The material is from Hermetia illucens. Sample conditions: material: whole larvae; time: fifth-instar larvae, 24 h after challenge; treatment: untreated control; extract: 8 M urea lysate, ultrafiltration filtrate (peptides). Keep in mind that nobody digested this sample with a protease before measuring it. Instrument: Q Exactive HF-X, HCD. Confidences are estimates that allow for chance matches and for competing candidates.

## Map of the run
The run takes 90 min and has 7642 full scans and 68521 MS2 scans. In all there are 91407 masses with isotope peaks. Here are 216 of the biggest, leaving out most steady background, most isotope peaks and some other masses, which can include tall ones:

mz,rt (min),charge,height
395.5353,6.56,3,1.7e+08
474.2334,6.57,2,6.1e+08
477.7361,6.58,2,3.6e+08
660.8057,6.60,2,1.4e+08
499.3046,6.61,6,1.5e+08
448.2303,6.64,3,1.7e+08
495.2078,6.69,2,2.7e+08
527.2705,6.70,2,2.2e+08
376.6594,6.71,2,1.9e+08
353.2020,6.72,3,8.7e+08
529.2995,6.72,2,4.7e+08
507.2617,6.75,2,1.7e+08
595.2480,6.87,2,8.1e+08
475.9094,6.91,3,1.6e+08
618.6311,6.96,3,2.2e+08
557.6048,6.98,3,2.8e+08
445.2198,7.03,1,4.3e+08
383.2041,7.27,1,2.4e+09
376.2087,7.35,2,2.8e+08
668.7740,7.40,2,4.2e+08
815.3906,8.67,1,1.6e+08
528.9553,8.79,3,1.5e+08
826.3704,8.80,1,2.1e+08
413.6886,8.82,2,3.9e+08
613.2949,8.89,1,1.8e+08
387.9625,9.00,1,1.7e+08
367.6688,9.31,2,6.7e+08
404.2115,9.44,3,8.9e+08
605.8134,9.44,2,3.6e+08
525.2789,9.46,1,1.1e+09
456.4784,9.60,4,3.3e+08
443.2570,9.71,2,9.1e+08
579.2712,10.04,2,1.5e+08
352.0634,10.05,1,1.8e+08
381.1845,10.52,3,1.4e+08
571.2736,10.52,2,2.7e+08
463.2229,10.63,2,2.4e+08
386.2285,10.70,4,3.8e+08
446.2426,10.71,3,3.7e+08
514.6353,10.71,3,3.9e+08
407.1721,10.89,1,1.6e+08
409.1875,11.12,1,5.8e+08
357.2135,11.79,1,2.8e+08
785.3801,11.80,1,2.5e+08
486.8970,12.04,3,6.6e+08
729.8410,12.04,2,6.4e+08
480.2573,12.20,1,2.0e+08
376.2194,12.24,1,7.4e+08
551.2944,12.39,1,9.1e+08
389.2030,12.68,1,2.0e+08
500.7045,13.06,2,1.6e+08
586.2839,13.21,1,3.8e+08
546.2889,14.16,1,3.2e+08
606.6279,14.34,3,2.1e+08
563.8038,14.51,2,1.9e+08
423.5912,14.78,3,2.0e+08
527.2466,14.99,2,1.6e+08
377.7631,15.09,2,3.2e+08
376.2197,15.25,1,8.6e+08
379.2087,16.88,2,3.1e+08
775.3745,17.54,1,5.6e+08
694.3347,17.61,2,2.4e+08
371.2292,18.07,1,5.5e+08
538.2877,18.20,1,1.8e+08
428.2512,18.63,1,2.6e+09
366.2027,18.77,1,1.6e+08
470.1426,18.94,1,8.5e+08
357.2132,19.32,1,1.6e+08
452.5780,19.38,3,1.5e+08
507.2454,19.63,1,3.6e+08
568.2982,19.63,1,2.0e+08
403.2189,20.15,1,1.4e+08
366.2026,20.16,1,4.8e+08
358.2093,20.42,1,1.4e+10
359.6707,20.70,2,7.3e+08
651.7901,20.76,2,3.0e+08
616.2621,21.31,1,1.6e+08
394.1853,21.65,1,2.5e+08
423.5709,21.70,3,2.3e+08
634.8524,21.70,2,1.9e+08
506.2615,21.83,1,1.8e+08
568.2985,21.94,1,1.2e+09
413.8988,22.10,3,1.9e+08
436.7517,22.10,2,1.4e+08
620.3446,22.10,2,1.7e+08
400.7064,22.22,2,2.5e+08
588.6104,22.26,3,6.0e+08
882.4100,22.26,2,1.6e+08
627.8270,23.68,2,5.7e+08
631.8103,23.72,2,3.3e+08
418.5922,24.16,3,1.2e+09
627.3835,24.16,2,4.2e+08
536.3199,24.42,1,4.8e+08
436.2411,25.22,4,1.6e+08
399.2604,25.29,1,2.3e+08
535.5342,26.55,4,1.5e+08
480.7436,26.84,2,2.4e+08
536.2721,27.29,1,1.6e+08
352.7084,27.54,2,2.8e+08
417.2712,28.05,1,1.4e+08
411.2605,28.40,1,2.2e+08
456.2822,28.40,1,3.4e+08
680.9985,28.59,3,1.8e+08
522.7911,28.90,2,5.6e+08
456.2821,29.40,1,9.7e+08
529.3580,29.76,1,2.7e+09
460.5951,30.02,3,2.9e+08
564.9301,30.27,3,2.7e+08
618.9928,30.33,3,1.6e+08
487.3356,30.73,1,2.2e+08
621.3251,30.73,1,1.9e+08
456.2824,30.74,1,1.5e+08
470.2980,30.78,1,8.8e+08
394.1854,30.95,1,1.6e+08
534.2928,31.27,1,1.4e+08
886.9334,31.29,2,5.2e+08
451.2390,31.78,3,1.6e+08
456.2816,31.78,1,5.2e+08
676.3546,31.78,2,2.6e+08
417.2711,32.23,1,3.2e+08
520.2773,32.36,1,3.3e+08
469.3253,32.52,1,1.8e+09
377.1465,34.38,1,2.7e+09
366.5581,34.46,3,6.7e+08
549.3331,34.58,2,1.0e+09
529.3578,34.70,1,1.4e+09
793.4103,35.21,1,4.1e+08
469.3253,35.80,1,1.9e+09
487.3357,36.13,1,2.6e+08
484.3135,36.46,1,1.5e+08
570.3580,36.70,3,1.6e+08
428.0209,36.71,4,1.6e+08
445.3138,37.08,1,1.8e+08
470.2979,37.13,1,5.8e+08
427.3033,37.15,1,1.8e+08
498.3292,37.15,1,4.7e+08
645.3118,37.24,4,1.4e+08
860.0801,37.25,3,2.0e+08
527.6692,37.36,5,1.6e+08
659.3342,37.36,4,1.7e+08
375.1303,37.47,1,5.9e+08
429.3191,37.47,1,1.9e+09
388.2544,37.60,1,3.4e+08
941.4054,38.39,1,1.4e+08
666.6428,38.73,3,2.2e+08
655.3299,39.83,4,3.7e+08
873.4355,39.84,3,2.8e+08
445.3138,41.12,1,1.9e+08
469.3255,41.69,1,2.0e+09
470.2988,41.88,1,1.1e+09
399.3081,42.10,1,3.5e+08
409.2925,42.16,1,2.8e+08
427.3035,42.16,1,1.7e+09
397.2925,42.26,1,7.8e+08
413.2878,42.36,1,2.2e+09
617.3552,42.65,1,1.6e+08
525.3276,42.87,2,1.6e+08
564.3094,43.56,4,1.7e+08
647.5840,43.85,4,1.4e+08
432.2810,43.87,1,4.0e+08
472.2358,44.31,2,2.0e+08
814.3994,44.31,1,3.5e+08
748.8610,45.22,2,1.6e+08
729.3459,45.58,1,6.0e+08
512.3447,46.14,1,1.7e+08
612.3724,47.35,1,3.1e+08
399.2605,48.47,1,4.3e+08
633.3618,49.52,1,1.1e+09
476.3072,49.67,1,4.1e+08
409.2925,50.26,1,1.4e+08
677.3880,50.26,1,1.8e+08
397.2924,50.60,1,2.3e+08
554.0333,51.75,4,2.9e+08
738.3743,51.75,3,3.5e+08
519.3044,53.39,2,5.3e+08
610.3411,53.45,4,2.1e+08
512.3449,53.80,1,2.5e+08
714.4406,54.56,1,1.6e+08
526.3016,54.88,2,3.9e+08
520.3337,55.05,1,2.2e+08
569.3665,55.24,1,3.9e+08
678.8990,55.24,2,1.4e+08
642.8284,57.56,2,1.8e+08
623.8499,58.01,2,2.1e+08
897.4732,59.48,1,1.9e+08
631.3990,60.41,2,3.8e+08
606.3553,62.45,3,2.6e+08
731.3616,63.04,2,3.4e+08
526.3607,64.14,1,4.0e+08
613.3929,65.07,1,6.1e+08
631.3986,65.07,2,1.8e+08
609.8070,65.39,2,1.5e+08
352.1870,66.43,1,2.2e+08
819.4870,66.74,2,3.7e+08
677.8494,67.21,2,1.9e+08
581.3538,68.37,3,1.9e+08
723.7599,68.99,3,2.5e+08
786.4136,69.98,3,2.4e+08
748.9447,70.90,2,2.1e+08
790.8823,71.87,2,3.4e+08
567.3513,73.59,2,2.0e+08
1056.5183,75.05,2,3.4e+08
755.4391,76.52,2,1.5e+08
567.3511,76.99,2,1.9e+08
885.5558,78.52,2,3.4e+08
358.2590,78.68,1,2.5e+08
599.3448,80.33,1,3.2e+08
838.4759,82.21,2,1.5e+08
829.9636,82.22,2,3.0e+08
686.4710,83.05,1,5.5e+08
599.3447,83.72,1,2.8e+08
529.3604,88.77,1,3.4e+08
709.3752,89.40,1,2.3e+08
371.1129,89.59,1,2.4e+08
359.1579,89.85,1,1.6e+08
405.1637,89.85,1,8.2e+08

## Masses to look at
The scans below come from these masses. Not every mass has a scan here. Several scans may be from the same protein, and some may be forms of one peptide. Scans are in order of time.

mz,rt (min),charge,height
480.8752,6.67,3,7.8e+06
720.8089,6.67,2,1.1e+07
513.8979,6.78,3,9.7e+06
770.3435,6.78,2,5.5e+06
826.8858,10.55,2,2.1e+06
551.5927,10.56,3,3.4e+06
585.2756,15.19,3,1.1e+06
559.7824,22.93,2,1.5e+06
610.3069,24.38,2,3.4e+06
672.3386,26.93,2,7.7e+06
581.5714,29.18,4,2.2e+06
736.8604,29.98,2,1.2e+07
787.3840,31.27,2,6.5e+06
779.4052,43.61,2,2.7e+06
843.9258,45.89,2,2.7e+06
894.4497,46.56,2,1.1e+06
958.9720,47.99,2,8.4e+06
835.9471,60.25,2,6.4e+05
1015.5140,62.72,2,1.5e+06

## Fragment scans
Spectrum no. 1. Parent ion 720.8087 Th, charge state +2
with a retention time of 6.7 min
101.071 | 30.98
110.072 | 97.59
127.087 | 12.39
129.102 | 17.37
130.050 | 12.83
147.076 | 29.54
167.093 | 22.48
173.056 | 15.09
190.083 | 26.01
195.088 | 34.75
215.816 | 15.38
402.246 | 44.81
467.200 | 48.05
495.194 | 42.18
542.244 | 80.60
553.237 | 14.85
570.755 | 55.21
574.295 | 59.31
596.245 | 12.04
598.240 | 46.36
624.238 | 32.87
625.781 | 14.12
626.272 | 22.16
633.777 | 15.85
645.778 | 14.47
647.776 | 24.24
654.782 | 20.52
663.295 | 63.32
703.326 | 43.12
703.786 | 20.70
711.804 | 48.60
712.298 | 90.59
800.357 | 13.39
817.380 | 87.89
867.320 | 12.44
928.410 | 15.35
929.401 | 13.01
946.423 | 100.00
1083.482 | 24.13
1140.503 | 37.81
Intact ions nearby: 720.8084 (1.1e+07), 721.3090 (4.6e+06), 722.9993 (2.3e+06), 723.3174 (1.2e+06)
Best match: DGQGHENEGDRVQ - 0.99
Peak annotations: 147.076 y1 | 402.246 y3 | 574.295 y5 | 817.380 y7 | 946.423 y8 | 1083.482 y9 | 542.244 y9^2 | 1140.503 y10 | 570.755 y10^2 | 663.295 y12^2 | 173.056 b2 | 495.194 b5 | 624.238 b6 | 867.320 b8 | 598.240 b11^2 | 647.776 b12^2 | 130.050 y1-NH3 | 800.357 y7-NH3 | 928.410 y8-H2O | 929.401 y8-NH3 | 625.781 y11-H2O^2 | 626.272 y11-NH3^2 | 654.782 y12-NH3^2 | 467.200 a5 | 596.245 a6 | 711.804 parent-H2O^2 | 712.298 parent-NH3^2 | 167.093 internal GH-CO | 195.088 internal GH | 101.071 imm Q | 110.072 imm H

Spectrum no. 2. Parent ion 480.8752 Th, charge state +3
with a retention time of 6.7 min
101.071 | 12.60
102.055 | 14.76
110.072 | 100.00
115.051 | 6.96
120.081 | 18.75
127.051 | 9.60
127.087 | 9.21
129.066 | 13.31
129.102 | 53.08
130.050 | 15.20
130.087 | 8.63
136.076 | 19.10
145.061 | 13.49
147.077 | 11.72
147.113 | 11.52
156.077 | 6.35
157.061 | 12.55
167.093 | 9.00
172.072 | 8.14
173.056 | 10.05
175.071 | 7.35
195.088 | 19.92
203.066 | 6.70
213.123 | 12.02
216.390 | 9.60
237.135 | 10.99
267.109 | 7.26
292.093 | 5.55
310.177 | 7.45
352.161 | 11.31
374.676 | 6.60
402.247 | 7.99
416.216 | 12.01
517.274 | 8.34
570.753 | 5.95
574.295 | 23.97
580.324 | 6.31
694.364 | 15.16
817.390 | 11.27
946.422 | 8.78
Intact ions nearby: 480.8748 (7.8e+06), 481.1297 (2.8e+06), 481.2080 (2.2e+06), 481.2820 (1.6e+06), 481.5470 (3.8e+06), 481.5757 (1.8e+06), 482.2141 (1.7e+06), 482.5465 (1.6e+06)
Same neutral mass as scan 1, in a different charge state and at about the same time. Recurring here: that scan's b2, y1, y3, y5, y8 and y10^2.
Best match: DGQGHENEGDRVQ - 0.99
Peak annotations: 147.077 y1 | 402.247 y3 | 517.274 y4 | 574.295 y5 | 946.422 y8 | 570.753 y10^2 | 173.056 b2 | 129.066 y1-H2O | 130.050 y1-NH3 | 145.061 a2 | 101.071 imm Q | 102.055 imm E | 110.072 imm H

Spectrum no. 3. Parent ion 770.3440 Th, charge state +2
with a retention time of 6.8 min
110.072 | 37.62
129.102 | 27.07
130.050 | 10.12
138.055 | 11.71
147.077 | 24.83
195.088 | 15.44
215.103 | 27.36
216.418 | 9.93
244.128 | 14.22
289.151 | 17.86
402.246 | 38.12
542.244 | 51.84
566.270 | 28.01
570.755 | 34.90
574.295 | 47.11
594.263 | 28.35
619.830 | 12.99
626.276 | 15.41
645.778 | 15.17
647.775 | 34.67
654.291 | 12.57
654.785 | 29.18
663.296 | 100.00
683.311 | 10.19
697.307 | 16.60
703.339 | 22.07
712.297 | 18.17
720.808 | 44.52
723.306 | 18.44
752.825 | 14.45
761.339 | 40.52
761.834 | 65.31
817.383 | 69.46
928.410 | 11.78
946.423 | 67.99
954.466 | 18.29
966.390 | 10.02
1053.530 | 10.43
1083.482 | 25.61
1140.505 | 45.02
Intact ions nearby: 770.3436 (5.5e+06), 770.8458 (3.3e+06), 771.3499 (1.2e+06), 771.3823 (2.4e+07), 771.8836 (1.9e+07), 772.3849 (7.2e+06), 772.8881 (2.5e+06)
Relative to scan 2, the neutral mass is about 99.07 Da heavier. Recurring here: that scan's y1, y3, y5, y8 and y10^2.
Best match: VDGQGHENEGDRVQ - 0.99
Peak annotations: 147.077 y1 | 402.246 y3 | 574.295 y5 | 703.339 y6 | 817.383 y7 | 946.423 y8 | 1083.482 y9 | 542.244 y9^2 | 1140.505 y10 | 570.755 y10^2 | 663.296 y12^2 | 720.808 y13^2 | 215.103 b2 | 594.263 b6 | 723.306 b7 | 966.390 b9 | 647.775 b12^2 | 697.307 b13^2 | 130.050 y1-NH3 | 928.410 y8-H2O | 626.276 y11-NH3^2 | 654.291 y12-H2O^2 | 654.785 y12-NH3^2 | 712.297 y13-NH3^2 | 244.128 a3 | 566.270 a6 | 761.339 parent-H2O^2 | 761.834 parent-NH3^2 | 195.088 internal GH | 110.072 imm H

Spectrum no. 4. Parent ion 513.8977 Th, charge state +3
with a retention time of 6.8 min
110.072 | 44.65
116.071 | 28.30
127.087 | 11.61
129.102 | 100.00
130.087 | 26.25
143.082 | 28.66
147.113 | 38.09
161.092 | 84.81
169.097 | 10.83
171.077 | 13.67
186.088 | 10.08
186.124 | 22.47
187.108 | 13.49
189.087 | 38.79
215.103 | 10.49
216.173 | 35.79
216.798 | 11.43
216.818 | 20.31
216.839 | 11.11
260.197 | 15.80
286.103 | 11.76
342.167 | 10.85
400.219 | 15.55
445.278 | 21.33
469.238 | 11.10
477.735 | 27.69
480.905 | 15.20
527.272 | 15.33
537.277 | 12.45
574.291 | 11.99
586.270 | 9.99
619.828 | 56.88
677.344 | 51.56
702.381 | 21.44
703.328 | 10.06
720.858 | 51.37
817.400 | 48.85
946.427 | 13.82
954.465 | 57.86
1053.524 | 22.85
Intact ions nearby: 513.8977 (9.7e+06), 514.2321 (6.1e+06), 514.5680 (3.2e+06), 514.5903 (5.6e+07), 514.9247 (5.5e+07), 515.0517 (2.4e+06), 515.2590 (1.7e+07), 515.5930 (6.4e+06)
Same neutral mass as scan 3, in a different charge state and at about the same time. Shared peaks include that scan's b2, y5, y6 and y8.
Best match: VDGQGHENEGDRVQ - 0.90
Peak annotations: 574.291 y5 | 703.328 y6 | 946.427 y8 | 215.103 b2 | 187.108 a2 | 110.072 imm H
Probable second peptide in the scan: TSDGKVHDEQGQLK, charge 3, m/z 514.59; its peaks: 147.113 y1 | 189.087 b2 | 260.197 y2 | 445.278 y4 | 702.381 y6 | 817.400 y7 | 954.465 y8

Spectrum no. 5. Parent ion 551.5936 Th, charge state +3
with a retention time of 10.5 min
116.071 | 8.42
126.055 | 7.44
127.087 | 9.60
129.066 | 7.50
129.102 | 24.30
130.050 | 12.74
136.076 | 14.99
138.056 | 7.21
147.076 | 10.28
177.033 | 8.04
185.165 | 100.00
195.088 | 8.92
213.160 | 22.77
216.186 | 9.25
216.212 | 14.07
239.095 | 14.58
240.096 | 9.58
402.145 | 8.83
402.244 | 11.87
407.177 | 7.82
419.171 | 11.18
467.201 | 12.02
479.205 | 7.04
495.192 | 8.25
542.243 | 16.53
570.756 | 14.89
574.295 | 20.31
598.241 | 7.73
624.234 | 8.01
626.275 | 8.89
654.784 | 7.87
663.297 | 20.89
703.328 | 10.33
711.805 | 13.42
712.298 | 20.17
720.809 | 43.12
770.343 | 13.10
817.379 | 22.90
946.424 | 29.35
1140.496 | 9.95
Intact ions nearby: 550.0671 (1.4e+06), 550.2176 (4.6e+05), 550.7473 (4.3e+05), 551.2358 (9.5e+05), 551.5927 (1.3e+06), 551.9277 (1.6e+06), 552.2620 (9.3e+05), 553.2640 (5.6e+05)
Relative to scan 3, the neutral mass is about 113.09 Da heavier. Recurring here: scan 3's y5, y7, y8, y9^2, y10, y10^2, y12^2 and y13^2.
Best match: LVDGQGHENEGDRVQ - 0.99
Peak annotations: 147.076 y1 | 402.244 y3 | 574.295 y5 | 817.379 y7 | 946.424 y8 | 542.243 y9^2 | 1140.496 y10 | 570.756 y10^2 | 663.297 y12^2 | 720.809 y13^2 | 770.343 y14^2 | 213.160 b2 | 129.066 y1-H2O | 130.050 y1-NH3 | 654.784 y12-NH3^2 | 711.805 y13-H2O^2 | 712.298 y13-NH3^2 | 185.165 a2 | 195.088 internal GH

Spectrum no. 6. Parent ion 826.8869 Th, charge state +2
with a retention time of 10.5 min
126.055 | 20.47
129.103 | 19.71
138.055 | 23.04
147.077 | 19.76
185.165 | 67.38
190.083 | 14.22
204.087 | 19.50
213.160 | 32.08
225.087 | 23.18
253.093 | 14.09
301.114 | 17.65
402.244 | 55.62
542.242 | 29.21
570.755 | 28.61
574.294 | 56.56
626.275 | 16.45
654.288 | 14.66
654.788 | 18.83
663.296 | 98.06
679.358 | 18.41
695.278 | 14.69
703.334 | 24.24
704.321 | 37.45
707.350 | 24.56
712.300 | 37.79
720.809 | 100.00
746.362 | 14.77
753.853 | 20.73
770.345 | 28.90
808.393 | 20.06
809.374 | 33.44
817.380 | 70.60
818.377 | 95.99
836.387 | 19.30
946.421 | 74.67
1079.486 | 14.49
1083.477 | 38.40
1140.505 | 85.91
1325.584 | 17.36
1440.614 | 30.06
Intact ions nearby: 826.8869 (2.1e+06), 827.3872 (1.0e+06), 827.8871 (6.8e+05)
The same neutral mass as scan 5, at another charge and at about the same time. Recurring here: that scan's y7, y8, y9^2, y10, y10^2, y12^2, y13^2 and y14^2.
Best match: LVDGQGHENEGDRVQ - 0.99
Peak annotations: 147.077 y1 | 402.244 y3 | 574.294 y5 | 703.334 y6 | 817.380 y7 | 946.421 y8 | 1083.477 y9 | 542.242 y9^2 | 1140.505 y10 | 570.755 y10^2 | 1325.584 y12 | 663.296 y12^2 | 1440.614 y13 | 720.809 y13^2 | 770.345 y14^2 | 213.160 b2 | 707.350 b7 | 836.387 b8 | 1079.486 b10 | 704.321 b13^2 | 753.853 b14^2 | 654.288 y12-H2O^2 | 654.788 y12-NH3^2 | 712.300 y13-NH3^2 | 185.165 a2 | 808.393 a8 | 818.377 parent-NH3^2 | 301.114 internal DGQ

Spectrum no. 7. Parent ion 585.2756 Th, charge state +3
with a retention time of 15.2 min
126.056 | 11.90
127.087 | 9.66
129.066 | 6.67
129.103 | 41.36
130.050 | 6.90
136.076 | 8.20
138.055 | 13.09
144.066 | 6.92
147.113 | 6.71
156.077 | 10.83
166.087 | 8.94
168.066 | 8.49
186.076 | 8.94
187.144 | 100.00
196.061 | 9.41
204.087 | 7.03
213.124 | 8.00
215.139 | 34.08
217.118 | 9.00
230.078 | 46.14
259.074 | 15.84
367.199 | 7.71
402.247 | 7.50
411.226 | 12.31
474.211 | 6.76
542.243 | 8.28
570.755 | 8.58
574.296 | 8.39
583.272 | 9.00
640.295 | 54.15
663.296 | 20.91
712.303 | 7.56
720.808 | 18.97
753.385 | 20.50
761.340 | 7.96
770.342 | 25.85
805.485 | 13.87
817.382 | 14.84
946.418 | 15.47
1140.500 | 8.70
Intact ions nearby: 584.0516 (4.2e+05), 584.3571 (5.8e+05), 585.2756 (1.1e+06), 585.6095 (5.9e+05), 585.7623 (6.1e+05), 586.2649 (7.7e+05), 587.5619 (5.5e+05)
Compared with scan 6, the neutral mass is about 101.05 Da heavier. Shared peaks include scan 6's y7, y8, y9^2, y10, y10^2, y12^2, y13^2 and y14^2.
Best match: TLVDGQGHENEGDRVQ - 0.99
Peak annotations: 402.247 y3 | 574.296 y5 | 817.382 y7 | 946.418 y8 | 542.243 y9^2 | 1140.500 y10 | 570.755 y10^2 | 663.296 y12^2 | 720.808 y13^2 | 770.342 y14^2 | 215.139 b2 | 129.066 y1-H2O | 130.050 y1-NH3 | 712.303 y13-NH3^2 | 761.340 y14-H2O^2 | 411.226 b4-H2O | 187.144 a2

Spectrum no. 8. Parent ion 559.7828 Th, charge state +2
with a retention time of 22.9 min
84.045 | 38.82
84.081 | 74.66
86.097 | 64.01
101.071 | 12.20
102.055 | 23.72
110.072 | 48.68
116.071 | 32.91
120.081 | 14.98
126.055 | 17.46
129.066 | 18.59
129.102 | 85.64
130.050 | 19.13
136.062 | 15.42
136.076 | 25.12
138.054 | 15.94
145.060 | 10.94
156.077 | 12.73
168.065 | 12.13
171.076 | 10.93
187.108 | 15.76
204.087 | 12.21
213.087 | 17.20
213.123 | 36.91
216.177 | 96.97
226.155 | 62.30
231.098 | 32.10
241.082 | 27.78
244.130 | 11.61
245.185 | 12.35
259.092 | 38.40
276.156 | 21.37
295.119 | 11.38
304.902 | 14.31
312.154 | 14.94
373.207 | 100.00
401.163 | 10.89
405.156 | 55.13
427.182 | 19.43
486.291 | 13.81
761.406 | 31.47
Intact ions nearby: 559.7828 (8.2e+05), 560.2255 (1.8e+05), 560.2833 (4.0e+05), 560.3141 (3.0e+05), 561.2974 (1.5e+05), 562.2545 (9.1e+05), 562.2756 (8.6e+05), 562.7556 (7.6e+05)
Best match: EEVSSTLPKE - 0.99
Peak annotations: 276.156 y2 | 373.207 y3 | 486.291 y4 | 761.406 y7 | 259.092 b2 | 130.050 y1-H2O | 241.082 b2-H2O | 427.182 b4-H2O | 102.055 a1 | 231.098 a2 | 84.045 imm E-H2O | 84.081 imm K-NH3 | 86.097 imm L/I

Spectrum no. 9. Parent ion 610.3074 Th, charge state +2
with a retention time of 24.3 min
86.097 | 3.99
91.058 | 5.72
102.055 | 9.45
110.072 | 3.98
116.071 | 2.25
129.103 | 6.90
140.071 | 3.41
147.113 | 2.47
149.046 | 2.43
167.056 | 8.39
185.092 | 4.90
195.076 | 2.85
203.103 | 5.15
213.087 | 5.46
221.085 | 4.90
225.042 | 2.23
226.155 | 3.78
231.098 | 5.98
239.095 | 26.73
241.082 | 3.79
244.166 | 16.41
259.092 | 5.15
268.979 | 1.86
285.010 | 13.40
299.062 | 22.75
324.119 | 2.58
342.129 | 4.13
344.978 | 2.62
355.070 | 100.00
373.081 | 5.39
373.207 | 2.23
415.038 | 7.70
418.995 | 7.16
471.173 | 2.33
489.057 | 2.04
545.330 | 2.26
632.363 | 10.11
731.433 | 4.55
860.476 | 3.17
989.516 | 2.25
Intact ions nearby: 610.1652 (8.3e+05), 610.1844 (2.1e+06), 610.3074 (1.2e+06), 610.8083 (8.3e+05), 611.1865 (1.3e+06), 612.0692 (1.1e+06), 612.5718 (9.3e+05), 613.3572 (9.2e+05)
Best match: ETEEVSSTLPK - 0.99
Peak annotations: 147.113 y1 | 244.166 y2 | 545.330 y5 | 632.363 y6 | 731.433 y7 | 860.476 y8 | 989.516 y9 | 231.098 b2 | 129.103 y1-H2O | 226.155 y2-H2O | 213.087 b2-H2O | 342.129 b3-H2O | 471.173 b4-H2O | 102.055 a1 | 203.103 a2 | 86.097 imm L/I

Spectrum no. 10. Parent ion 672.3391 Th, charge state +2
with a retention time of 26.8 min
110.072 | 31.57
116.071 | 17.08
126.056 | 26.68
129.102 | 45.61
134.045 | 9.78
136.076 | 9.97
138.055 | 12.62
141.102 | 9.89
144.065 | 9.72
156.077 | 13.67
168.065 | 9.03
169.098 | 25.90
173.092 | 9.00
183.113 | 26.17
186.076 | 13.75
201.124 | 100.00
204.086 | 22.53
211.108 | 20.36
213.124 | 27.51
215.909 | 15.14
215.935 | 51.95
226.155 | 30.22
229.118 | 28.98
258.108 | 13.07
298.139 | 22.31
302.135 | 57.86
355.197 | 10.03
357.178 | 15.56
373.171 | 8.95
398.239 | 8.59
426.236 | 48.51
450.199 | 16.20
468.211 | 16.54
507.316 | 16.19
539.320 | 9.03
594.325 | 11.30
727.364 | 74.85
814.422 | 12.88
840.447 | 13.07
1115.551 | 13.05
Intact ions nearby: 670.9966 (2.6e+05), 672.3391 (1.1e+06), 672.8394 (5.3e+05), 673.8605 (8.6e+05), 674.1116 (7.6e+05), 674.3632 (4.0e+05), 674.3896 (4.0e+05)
Best match: EVSSTLPKEAPAD - 0.99
Peak annotations: 134.045 y1 | 302.135 y3 | 373.171 y4 | 727.364 y7 | 840.447 y8 | 1115.551 y11 | 229.118 b2 | 211.108 b2-H2O | 298.139 b3-H2O | 201.124 a2 | 355.197 internal PKE | 426.236 internal PKEA | 594.325 internal PKEAPA

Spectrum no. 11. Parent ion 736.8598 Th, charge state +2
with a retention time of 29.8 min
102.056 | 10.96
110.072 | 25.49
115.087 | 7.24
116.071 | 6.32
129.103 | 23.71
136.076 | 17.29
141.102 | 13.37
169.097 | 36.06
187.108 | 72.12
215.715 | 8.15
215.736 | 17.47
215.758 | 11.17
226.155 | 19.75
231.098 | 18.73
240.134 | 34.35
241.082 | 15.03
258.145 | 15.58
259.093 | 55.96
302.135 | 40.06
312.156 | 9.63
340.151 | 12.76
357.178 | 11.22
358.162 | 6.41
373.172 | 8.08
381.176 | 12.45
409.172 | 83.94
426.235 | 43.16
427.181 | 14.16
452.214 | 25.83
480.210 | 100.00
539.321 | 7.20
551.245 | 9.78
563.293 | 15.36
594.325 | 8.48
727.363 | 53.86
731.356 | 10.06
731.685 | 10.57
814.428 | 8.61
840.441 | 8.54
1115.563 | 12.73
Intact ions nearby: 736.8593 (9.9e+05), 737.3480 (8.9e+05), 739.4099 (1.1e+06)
Against scan 10, the neutral mass is about 129.04 Da heavier. Recurring here: that scan's y3, y4, y7, y8 and y11. Moved by the same mass: that scan's b2 to 358.162 (b3 here).
Best match: EEVSSTLPKEAPAD - 0.90
Peak annotations: 302.135 y3 | 373.172 y4 | 727.363 y7 | 840.441 y8 | 1115.563 y11 | 259.093 b2 | 358.162 b3 | 241.082 b2-H2O | 340.151 b3-H2O | 427.181 b4-H2O | 102.056 a1 | 231.098 a2 | 240.134 internal APA | 426.235 internal PKEA | 594.325 internal PKEAPA

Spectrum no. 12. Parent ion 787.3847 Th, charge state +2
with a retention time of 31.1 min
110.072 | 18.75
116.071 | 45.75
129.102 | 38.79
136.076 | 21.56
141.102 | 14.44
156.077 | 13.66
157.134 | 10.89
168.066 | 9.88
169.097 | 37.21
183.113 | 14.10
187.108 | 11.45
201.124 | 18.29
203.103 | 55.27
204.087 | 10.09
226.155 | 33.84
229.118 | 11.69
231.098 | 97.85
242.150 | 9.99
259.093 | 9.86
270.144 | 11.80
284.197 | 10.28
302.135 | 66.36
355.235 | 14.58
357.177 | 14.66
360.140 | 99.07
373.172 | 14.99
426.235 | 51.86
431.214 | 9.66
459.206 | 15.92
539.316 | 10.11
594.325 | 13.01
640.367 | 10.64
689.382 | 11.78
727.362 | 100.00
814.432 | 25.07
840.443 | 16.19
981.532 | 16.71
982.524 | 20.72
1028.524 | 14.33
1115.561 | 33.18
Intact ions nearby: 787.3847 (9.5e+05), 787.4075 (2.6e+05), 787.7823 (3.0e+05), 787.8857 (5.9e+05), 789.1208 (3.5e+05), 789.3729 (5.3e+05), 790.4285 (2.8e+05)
Compared with scan 11, this peptide measures about 101.05 Da heavier. The peaks in common include that scan's y3, y4, y7, y8 and y11. Shifted by that mass: that scan's b2 to 360.140 (b3 here), b3 to 459.206 (b4 here).
Best match: TEEVSSTLPKEAPAD - 0.99
Peak annotations: 302.135 y3 | 373.172 y4 | 727.362 y7 | 840.443 y8 | 1028.524 y10 | 1115.561 y11 | 231.098 b2 | 360.140 b3 | 459.206 b4 | 203.103 a2 | 431.214 a4 | 141.102 internal AP-CO | 169.097 internal AP | 187.108 internal VS | 201.124 internal EV-CO | 226.155 internal PK | 229.118 internal EV | 259.093 internal EE | 426.235 internal PKEA | 594.325 internal PKEAPA

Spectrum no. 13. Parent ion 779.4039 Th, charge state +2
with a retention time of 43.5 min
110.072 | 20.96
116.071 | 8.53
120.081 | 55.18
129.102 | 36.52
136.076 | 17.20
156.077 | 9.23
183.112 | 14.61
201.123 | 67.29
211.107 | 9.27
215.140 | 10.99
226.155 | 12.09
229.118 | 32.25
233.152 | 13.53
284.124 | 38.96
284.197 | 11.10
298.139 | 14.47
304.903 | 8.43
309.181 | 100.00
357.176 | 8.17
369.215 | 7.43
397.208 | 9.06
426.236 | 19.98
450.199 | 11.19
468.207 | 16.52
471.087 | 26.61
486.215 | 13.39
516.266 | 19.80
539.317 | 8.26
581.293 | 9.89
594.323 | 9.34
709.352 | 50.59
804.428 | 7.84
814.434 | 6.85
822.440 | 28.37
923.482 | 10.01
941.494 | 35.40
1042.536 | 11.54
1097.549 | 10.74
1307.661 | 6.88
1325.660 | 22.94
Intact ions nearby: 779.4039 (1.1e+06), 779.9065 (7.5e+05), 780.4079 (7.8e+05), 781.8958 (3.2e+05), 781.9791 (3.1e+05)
Relative to scan 10, the neutral mass is about 214.13 Da heavier. Recurring here: scan 10's b2. Moved by the same mass: that scan's y3 to 516.266 (y5 here), y7 to 941.494 (y9 here).
Best match: EVSSTLPKEAPADLT - 0.90
Peak annotations: 233.152 y2 | 516.266 y5 | 941.494 y9 | 229.118 b2 | 1042.536 b10 | 1325.660 b13 | 215.140 y2-H2O | 923.482 y9-H2O | 211.107 b2-H2O | 298.139 b3-H2O | 486.215 b5-H2O | 201.123 a2 | 284.124 internal PAD | 397.208 internal PADL | 426.236 internal PKEA | 594.323 internal PKEAPA

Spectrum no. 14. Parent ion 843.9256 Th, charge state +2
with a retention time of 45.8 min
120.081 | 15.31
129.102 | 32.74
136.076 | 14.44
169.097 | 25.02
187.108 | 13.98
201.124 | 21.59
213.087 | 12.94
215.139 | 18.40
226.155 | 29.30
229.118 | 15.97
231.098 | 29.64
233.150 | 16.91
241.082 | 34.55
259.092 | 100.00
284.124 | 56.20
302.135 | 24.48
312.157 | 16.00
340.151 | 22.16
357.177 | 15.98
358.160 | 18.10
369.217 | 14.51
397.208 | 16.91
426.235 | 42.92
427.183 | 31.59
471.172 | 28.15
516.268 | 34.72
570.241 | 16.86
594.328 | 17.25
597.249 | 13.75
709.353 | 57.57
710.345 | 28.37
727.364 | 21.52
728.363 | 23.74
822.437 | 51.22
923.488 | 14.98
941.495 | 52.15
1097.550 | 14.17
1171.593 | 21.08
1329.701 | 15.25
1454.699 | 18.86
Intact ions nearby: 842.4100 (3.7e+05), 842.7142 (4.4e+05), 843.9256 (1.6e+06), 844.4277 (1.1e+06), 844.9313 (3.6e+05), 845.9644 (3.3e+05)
Against scan 13, the neutral mass is about 129.04 Da heavier. The peaks in common include scan 13's y2, y5 and y9. Moved by the same mass: scan 13's b2 to 358.160 (b3 here), b10 to 1171.593 (b11 here), b13 to 1454.699 (b14 here).
Best match: EEVSSTLPKEAPADLT - 0.90
Peak annotations: 233.150 y2 | 516.268 y5 | 941.495 y9 | 1329.701 y13 | 259.092 b2 | 358.160 b3 | 1171.593 b11 | 1454.699 b14 | 215.139 y2-H2O | 923.488 y9-H2O | 241.082 b2-H2O | 340.151 b3-H2O | 427.183 b4-H2O | 231.098 a2 | 169.097 internal AP | 187.108 internal VS | 201.124 internal EV-CO | 226.155 internal PK | 229.118 internal EV | 284.124 internal PAD | 397.208 internal PADL | 426.235 internal PKEA | 594.328 internal PKEAPA

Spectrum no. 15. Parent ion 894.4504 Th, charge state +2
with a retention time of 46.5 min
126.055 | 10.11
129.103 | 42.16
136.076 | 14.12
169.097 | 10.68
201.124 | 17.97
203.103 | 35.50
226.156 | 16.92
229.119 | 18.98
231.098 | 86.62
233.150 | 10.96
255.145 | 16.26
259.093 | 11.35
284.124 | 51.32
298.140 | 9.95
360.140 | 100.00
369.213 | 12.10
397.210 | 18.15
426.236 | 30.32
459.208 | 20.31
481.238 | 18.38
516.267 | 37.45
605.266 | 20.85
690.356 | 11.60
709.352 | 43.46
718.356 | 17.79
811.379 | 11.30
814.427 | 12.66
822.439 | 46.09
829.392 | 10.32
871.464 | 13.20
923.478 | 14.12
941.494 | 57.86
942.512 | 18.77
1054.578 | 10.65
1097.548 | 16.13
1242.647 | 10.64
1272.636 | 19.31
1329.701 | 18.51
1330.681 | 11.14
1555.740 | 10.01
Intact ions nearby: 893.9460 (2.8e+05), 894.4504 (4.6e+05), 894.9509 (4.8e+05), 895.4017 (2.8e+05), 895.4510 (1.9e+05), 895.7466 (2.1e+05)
Against scan 14, this peptide measures about 101.05 Da heavier. The peaks in common include that scan's y2, y5, y9 and y13. Shifted by that mass: that scan's b2 to 360.140 (b3 here), b3 to 459.208 (b4 here), b11 to 1272.636 (b12 here), b14 to 1555.740 (b15 here).
Best match: TEEVSSTLPKEAPADLT - 0.99
Peak annotations: 233.150 y2 | 516.267 y5 | 941.494 y9 | 1054.578 y10 | 1242.647 y12 | 1329.701 y13 | 231.098 b2 | 360.140 b3 | 459.208 b4 | 1272.636 b12 | 1555.740 b15 | 923.478 y9-H2O | 829.392 b8-H2O | 203.103 a2 | 169.097 internal AP | 201.124 internal EV-CO | 226.156 internal PK | 229.119 internal EV | 259.093 internal EE | 284.124 internal PAD | 298.140 internal EAP | 397.210 internal PADL | 426.236 internal PKEA

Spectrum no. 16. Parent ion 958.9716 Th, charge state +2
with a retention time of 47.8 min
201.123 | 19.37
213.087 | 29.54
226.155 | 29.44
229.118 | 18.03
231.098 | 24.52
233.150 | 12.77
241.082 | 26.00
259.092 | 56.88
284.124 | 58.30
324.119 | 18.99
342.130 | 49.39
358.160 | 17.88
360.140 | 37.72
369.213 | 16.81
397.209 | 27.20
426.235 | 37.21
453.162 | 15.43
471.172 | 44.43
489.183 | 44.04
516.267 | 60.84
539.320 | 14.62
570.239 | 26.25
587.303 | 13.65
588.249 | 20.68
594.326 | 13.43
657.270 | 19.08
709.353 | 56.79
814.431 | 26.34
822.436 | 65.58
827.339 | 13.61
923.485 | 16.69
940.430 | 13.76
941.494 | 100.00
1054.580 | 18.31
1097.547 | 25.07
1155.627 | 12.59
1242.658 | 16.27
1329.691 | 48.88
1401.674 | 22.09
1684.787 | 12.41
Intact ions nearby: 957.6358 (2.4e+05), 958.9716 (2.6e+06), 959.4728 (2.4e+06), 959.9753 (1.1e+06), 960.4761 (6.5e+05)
Relative to scan 15, the neutral mass is about 129.04 Da heavier. Recurring here: that scan's y2, y5, y9, y10, y12 and y13. Moved by the same mass: that scan's b2 to 360.140 (b3 here), b3 to 489.183 (b4 here), b4 to 588.249 (b5 here), b12 to 1401.674 (b13 here), b15 to 1684.787 (b16 here).
Best match: ETEEVSSTLPKEAPADLT - 0.99
Peak annotations: 233.150 y2 | 516.267 y5 | 587.303 y6 | 941.494 y9 | 1054.580 y10 | 1155.627 y11 | 1242.658 y12 | 1329.691 y13 | 231.098 b2 | 360.140 b3 | 489.183 b4 | 588.249 b5 | 1401.674 b13 | 1684.787 b16 | 923.485 y9-H2O | 213.087 b2-H2O | 342.130 b3-H2O | 471.172 b4-H2O | 570.239 b5-H2O | 657.270 b6-H2O | 201.123 internal EV-CO | 226.155 internal PK | 229.118 internal EV | 241.082 internal EE-H2O | 259.092 internal EE | 284.124 internal PAD | 358.160 internal EEV | 397.209 internal PADL | 426.235 internal PKEA | 594.326 internal PKEAPA

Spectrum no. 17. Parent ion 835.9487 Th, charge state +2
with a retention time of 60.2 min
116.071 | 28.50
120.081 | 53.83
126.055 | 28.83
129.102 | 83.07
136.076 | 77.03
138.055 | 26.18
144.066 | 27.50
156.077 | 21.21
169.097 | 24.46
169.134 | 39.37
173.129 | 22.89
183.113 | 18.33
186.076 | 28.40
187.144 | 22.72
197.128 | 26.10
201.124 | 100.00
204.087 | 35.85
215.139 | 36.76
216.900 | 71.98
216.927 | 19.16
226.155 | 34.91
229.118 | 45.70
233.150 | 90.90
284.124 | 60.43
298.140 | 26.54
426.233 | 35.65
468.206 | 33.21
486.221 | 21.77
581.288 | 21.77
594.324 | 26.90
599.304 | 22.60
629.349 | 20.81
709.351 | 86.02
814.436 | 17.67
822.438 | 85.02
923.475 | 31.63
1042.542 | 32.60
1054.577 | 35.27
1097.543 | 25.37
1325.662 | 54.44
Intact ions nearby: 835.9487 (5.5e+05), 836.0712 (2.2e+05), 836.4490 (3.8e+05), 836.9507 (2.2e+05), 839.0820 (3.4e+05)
Against scan 13, this peptide measures about 113.09 Da heavier. The peaks in common include that scan's b2, b10 and b13. Shifted by that mass: that scan's y5 to 629.349 (y6 here), y9 to 1054.577 (y10 here).
Best match: EVSSTLPKEAPADLTL - 0.90
Peak annotations: 233.150 y2 | 629.349 y6 | 1054.577 y10 | 229.118 b2 | 1042.542 b10 | 1325.662 b13 | 215.139 y2-H2O | 298.140 b3-H2O | 486.221 b5-H2O | 599.304 b6-H2O | 201.124 a2 | 284.124 internal PAD | 426.233 internal PKEA | 594.324 internal PKEAPA

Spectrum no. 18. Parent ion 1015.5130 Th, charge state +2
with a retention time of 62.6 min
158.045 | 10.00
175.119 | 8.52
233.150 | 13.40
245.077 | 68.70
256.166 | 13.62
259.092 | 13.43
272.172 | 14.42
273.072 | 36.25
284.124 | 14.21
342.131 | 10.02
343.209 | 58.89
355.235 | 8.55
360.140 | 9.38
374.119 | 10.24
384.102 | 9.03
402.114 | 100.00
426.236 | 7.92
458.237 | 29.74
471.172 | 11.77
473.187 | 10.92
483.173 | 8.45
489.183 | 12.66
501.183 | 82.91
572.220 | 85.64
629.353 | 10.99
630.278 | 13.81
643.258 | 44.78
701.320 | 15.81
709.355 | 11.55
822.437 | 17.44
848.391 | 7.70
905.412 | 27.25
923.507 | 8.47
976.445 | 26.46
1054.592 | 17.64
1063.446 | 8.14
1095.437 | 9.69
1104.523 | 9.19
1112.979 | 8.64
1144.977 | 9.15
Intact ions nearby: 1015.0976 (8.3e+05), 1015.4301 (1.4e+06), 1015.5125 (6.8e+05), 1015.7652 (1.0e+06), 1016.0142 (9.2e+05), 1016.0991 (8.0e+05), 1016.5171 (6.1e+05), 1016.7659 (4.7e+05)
Compared with scan 16, the neutral mass is about 113.08 Da heavier. The peaks in common include that scan's b3 and b4. Shifted by that mass: scan 16's y5 to 629.353 (y6 here), y9 to 1054.592 (y10 here).
Best match: ETEEVSSTLPKEAPADLTL - 0.90
Peak annotations: 233.150 y2 | 629.353 y6 | 1054.592 y10 | 360.140 b3 | 489.183 b4 | 976.445 b9 | 342.131 b3-H2O | 471.172 b4-H2O

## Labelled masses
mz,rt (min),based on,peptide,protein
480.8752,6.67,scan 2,DGQGHENEGDRVQ,Uncharacterized protein (A0A7R8YKT0)
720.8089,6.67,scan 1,DGQGHENEGDRVQ,Uncharacterized protein (A0A7R8YKT0)
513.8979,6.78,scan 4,VDGQGHENEGDRVQ,Uncharacterized protein (A0A7R8YKT0)
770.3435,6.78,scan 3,VDGQGHENEGDRVQ,Uncharacterized protein (A0A7R8YKT0)
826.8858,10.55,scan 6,LVDGQGHENEGDRVQ,Uncharacterized protein (A0A7R8YKT0)
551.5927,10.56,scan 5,LVDGQGHENEGDRVQ,Uncharacterized protein (A0A7R8YKT0)
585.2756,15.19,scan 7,TLVDGQGHENEGDRVQ,Uncharacterized protein (A0A7R8YKT0)
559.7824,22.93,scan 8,EEVSSTLPKE,Uncharacterized protein (A0A7R8YKT0)
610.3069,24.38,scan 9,ETEEVSSTLPK,Uncharacterized protein (A0A7R8YKT0)
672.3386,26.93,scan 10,EVSSTLPKEAPAD,Uncharacterized protein (A0A7R8YKT0)
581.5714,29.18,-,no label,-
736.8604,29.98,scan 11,EEVSSTLPKEAPAD,Uncharacterized protein (A0A7R8YKT0)
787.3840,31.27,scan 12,TEEVSSTLPKEAPAD,Uncharacterized protein (A0A7R8YKT0)
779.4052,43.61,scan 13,EVSSTLPKEAPADLT,Uncharacterized protein (A0A7R8YKT0)
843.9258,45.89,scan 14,EEVSSTLPKEAPADLT,Uncharacterized protein (A0A7R8YKT0)
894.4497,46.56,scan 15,TEEVSSTLPKEAPADLT,Uncharacterized protein (A0A7R8YKT0)
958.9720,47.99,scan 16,ETEEVSSTLPKEAPADLT,Uncharacterized protein (A0A7R8YKT0)
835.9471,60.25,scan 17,EVSSTLPKEAPADLTL,Uncharacterized protein (A0A7R8YKT0)
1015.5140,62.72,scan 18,ETEEVSSTLPKEAPADLTL,Uncharacterized protein (A0A7R8YKT0)

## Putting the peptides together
- Scans 1, 2, 3, 4, 5, 6, 7, 8, 9, 10, 11, 12, 13, 14, 15, 16, 17 and 18: 15 peptides of Uncharacterized protein (HERILL_LOCUS142, A0A7R8YKT0). These scans cover residues 20-52 of its 97 residues.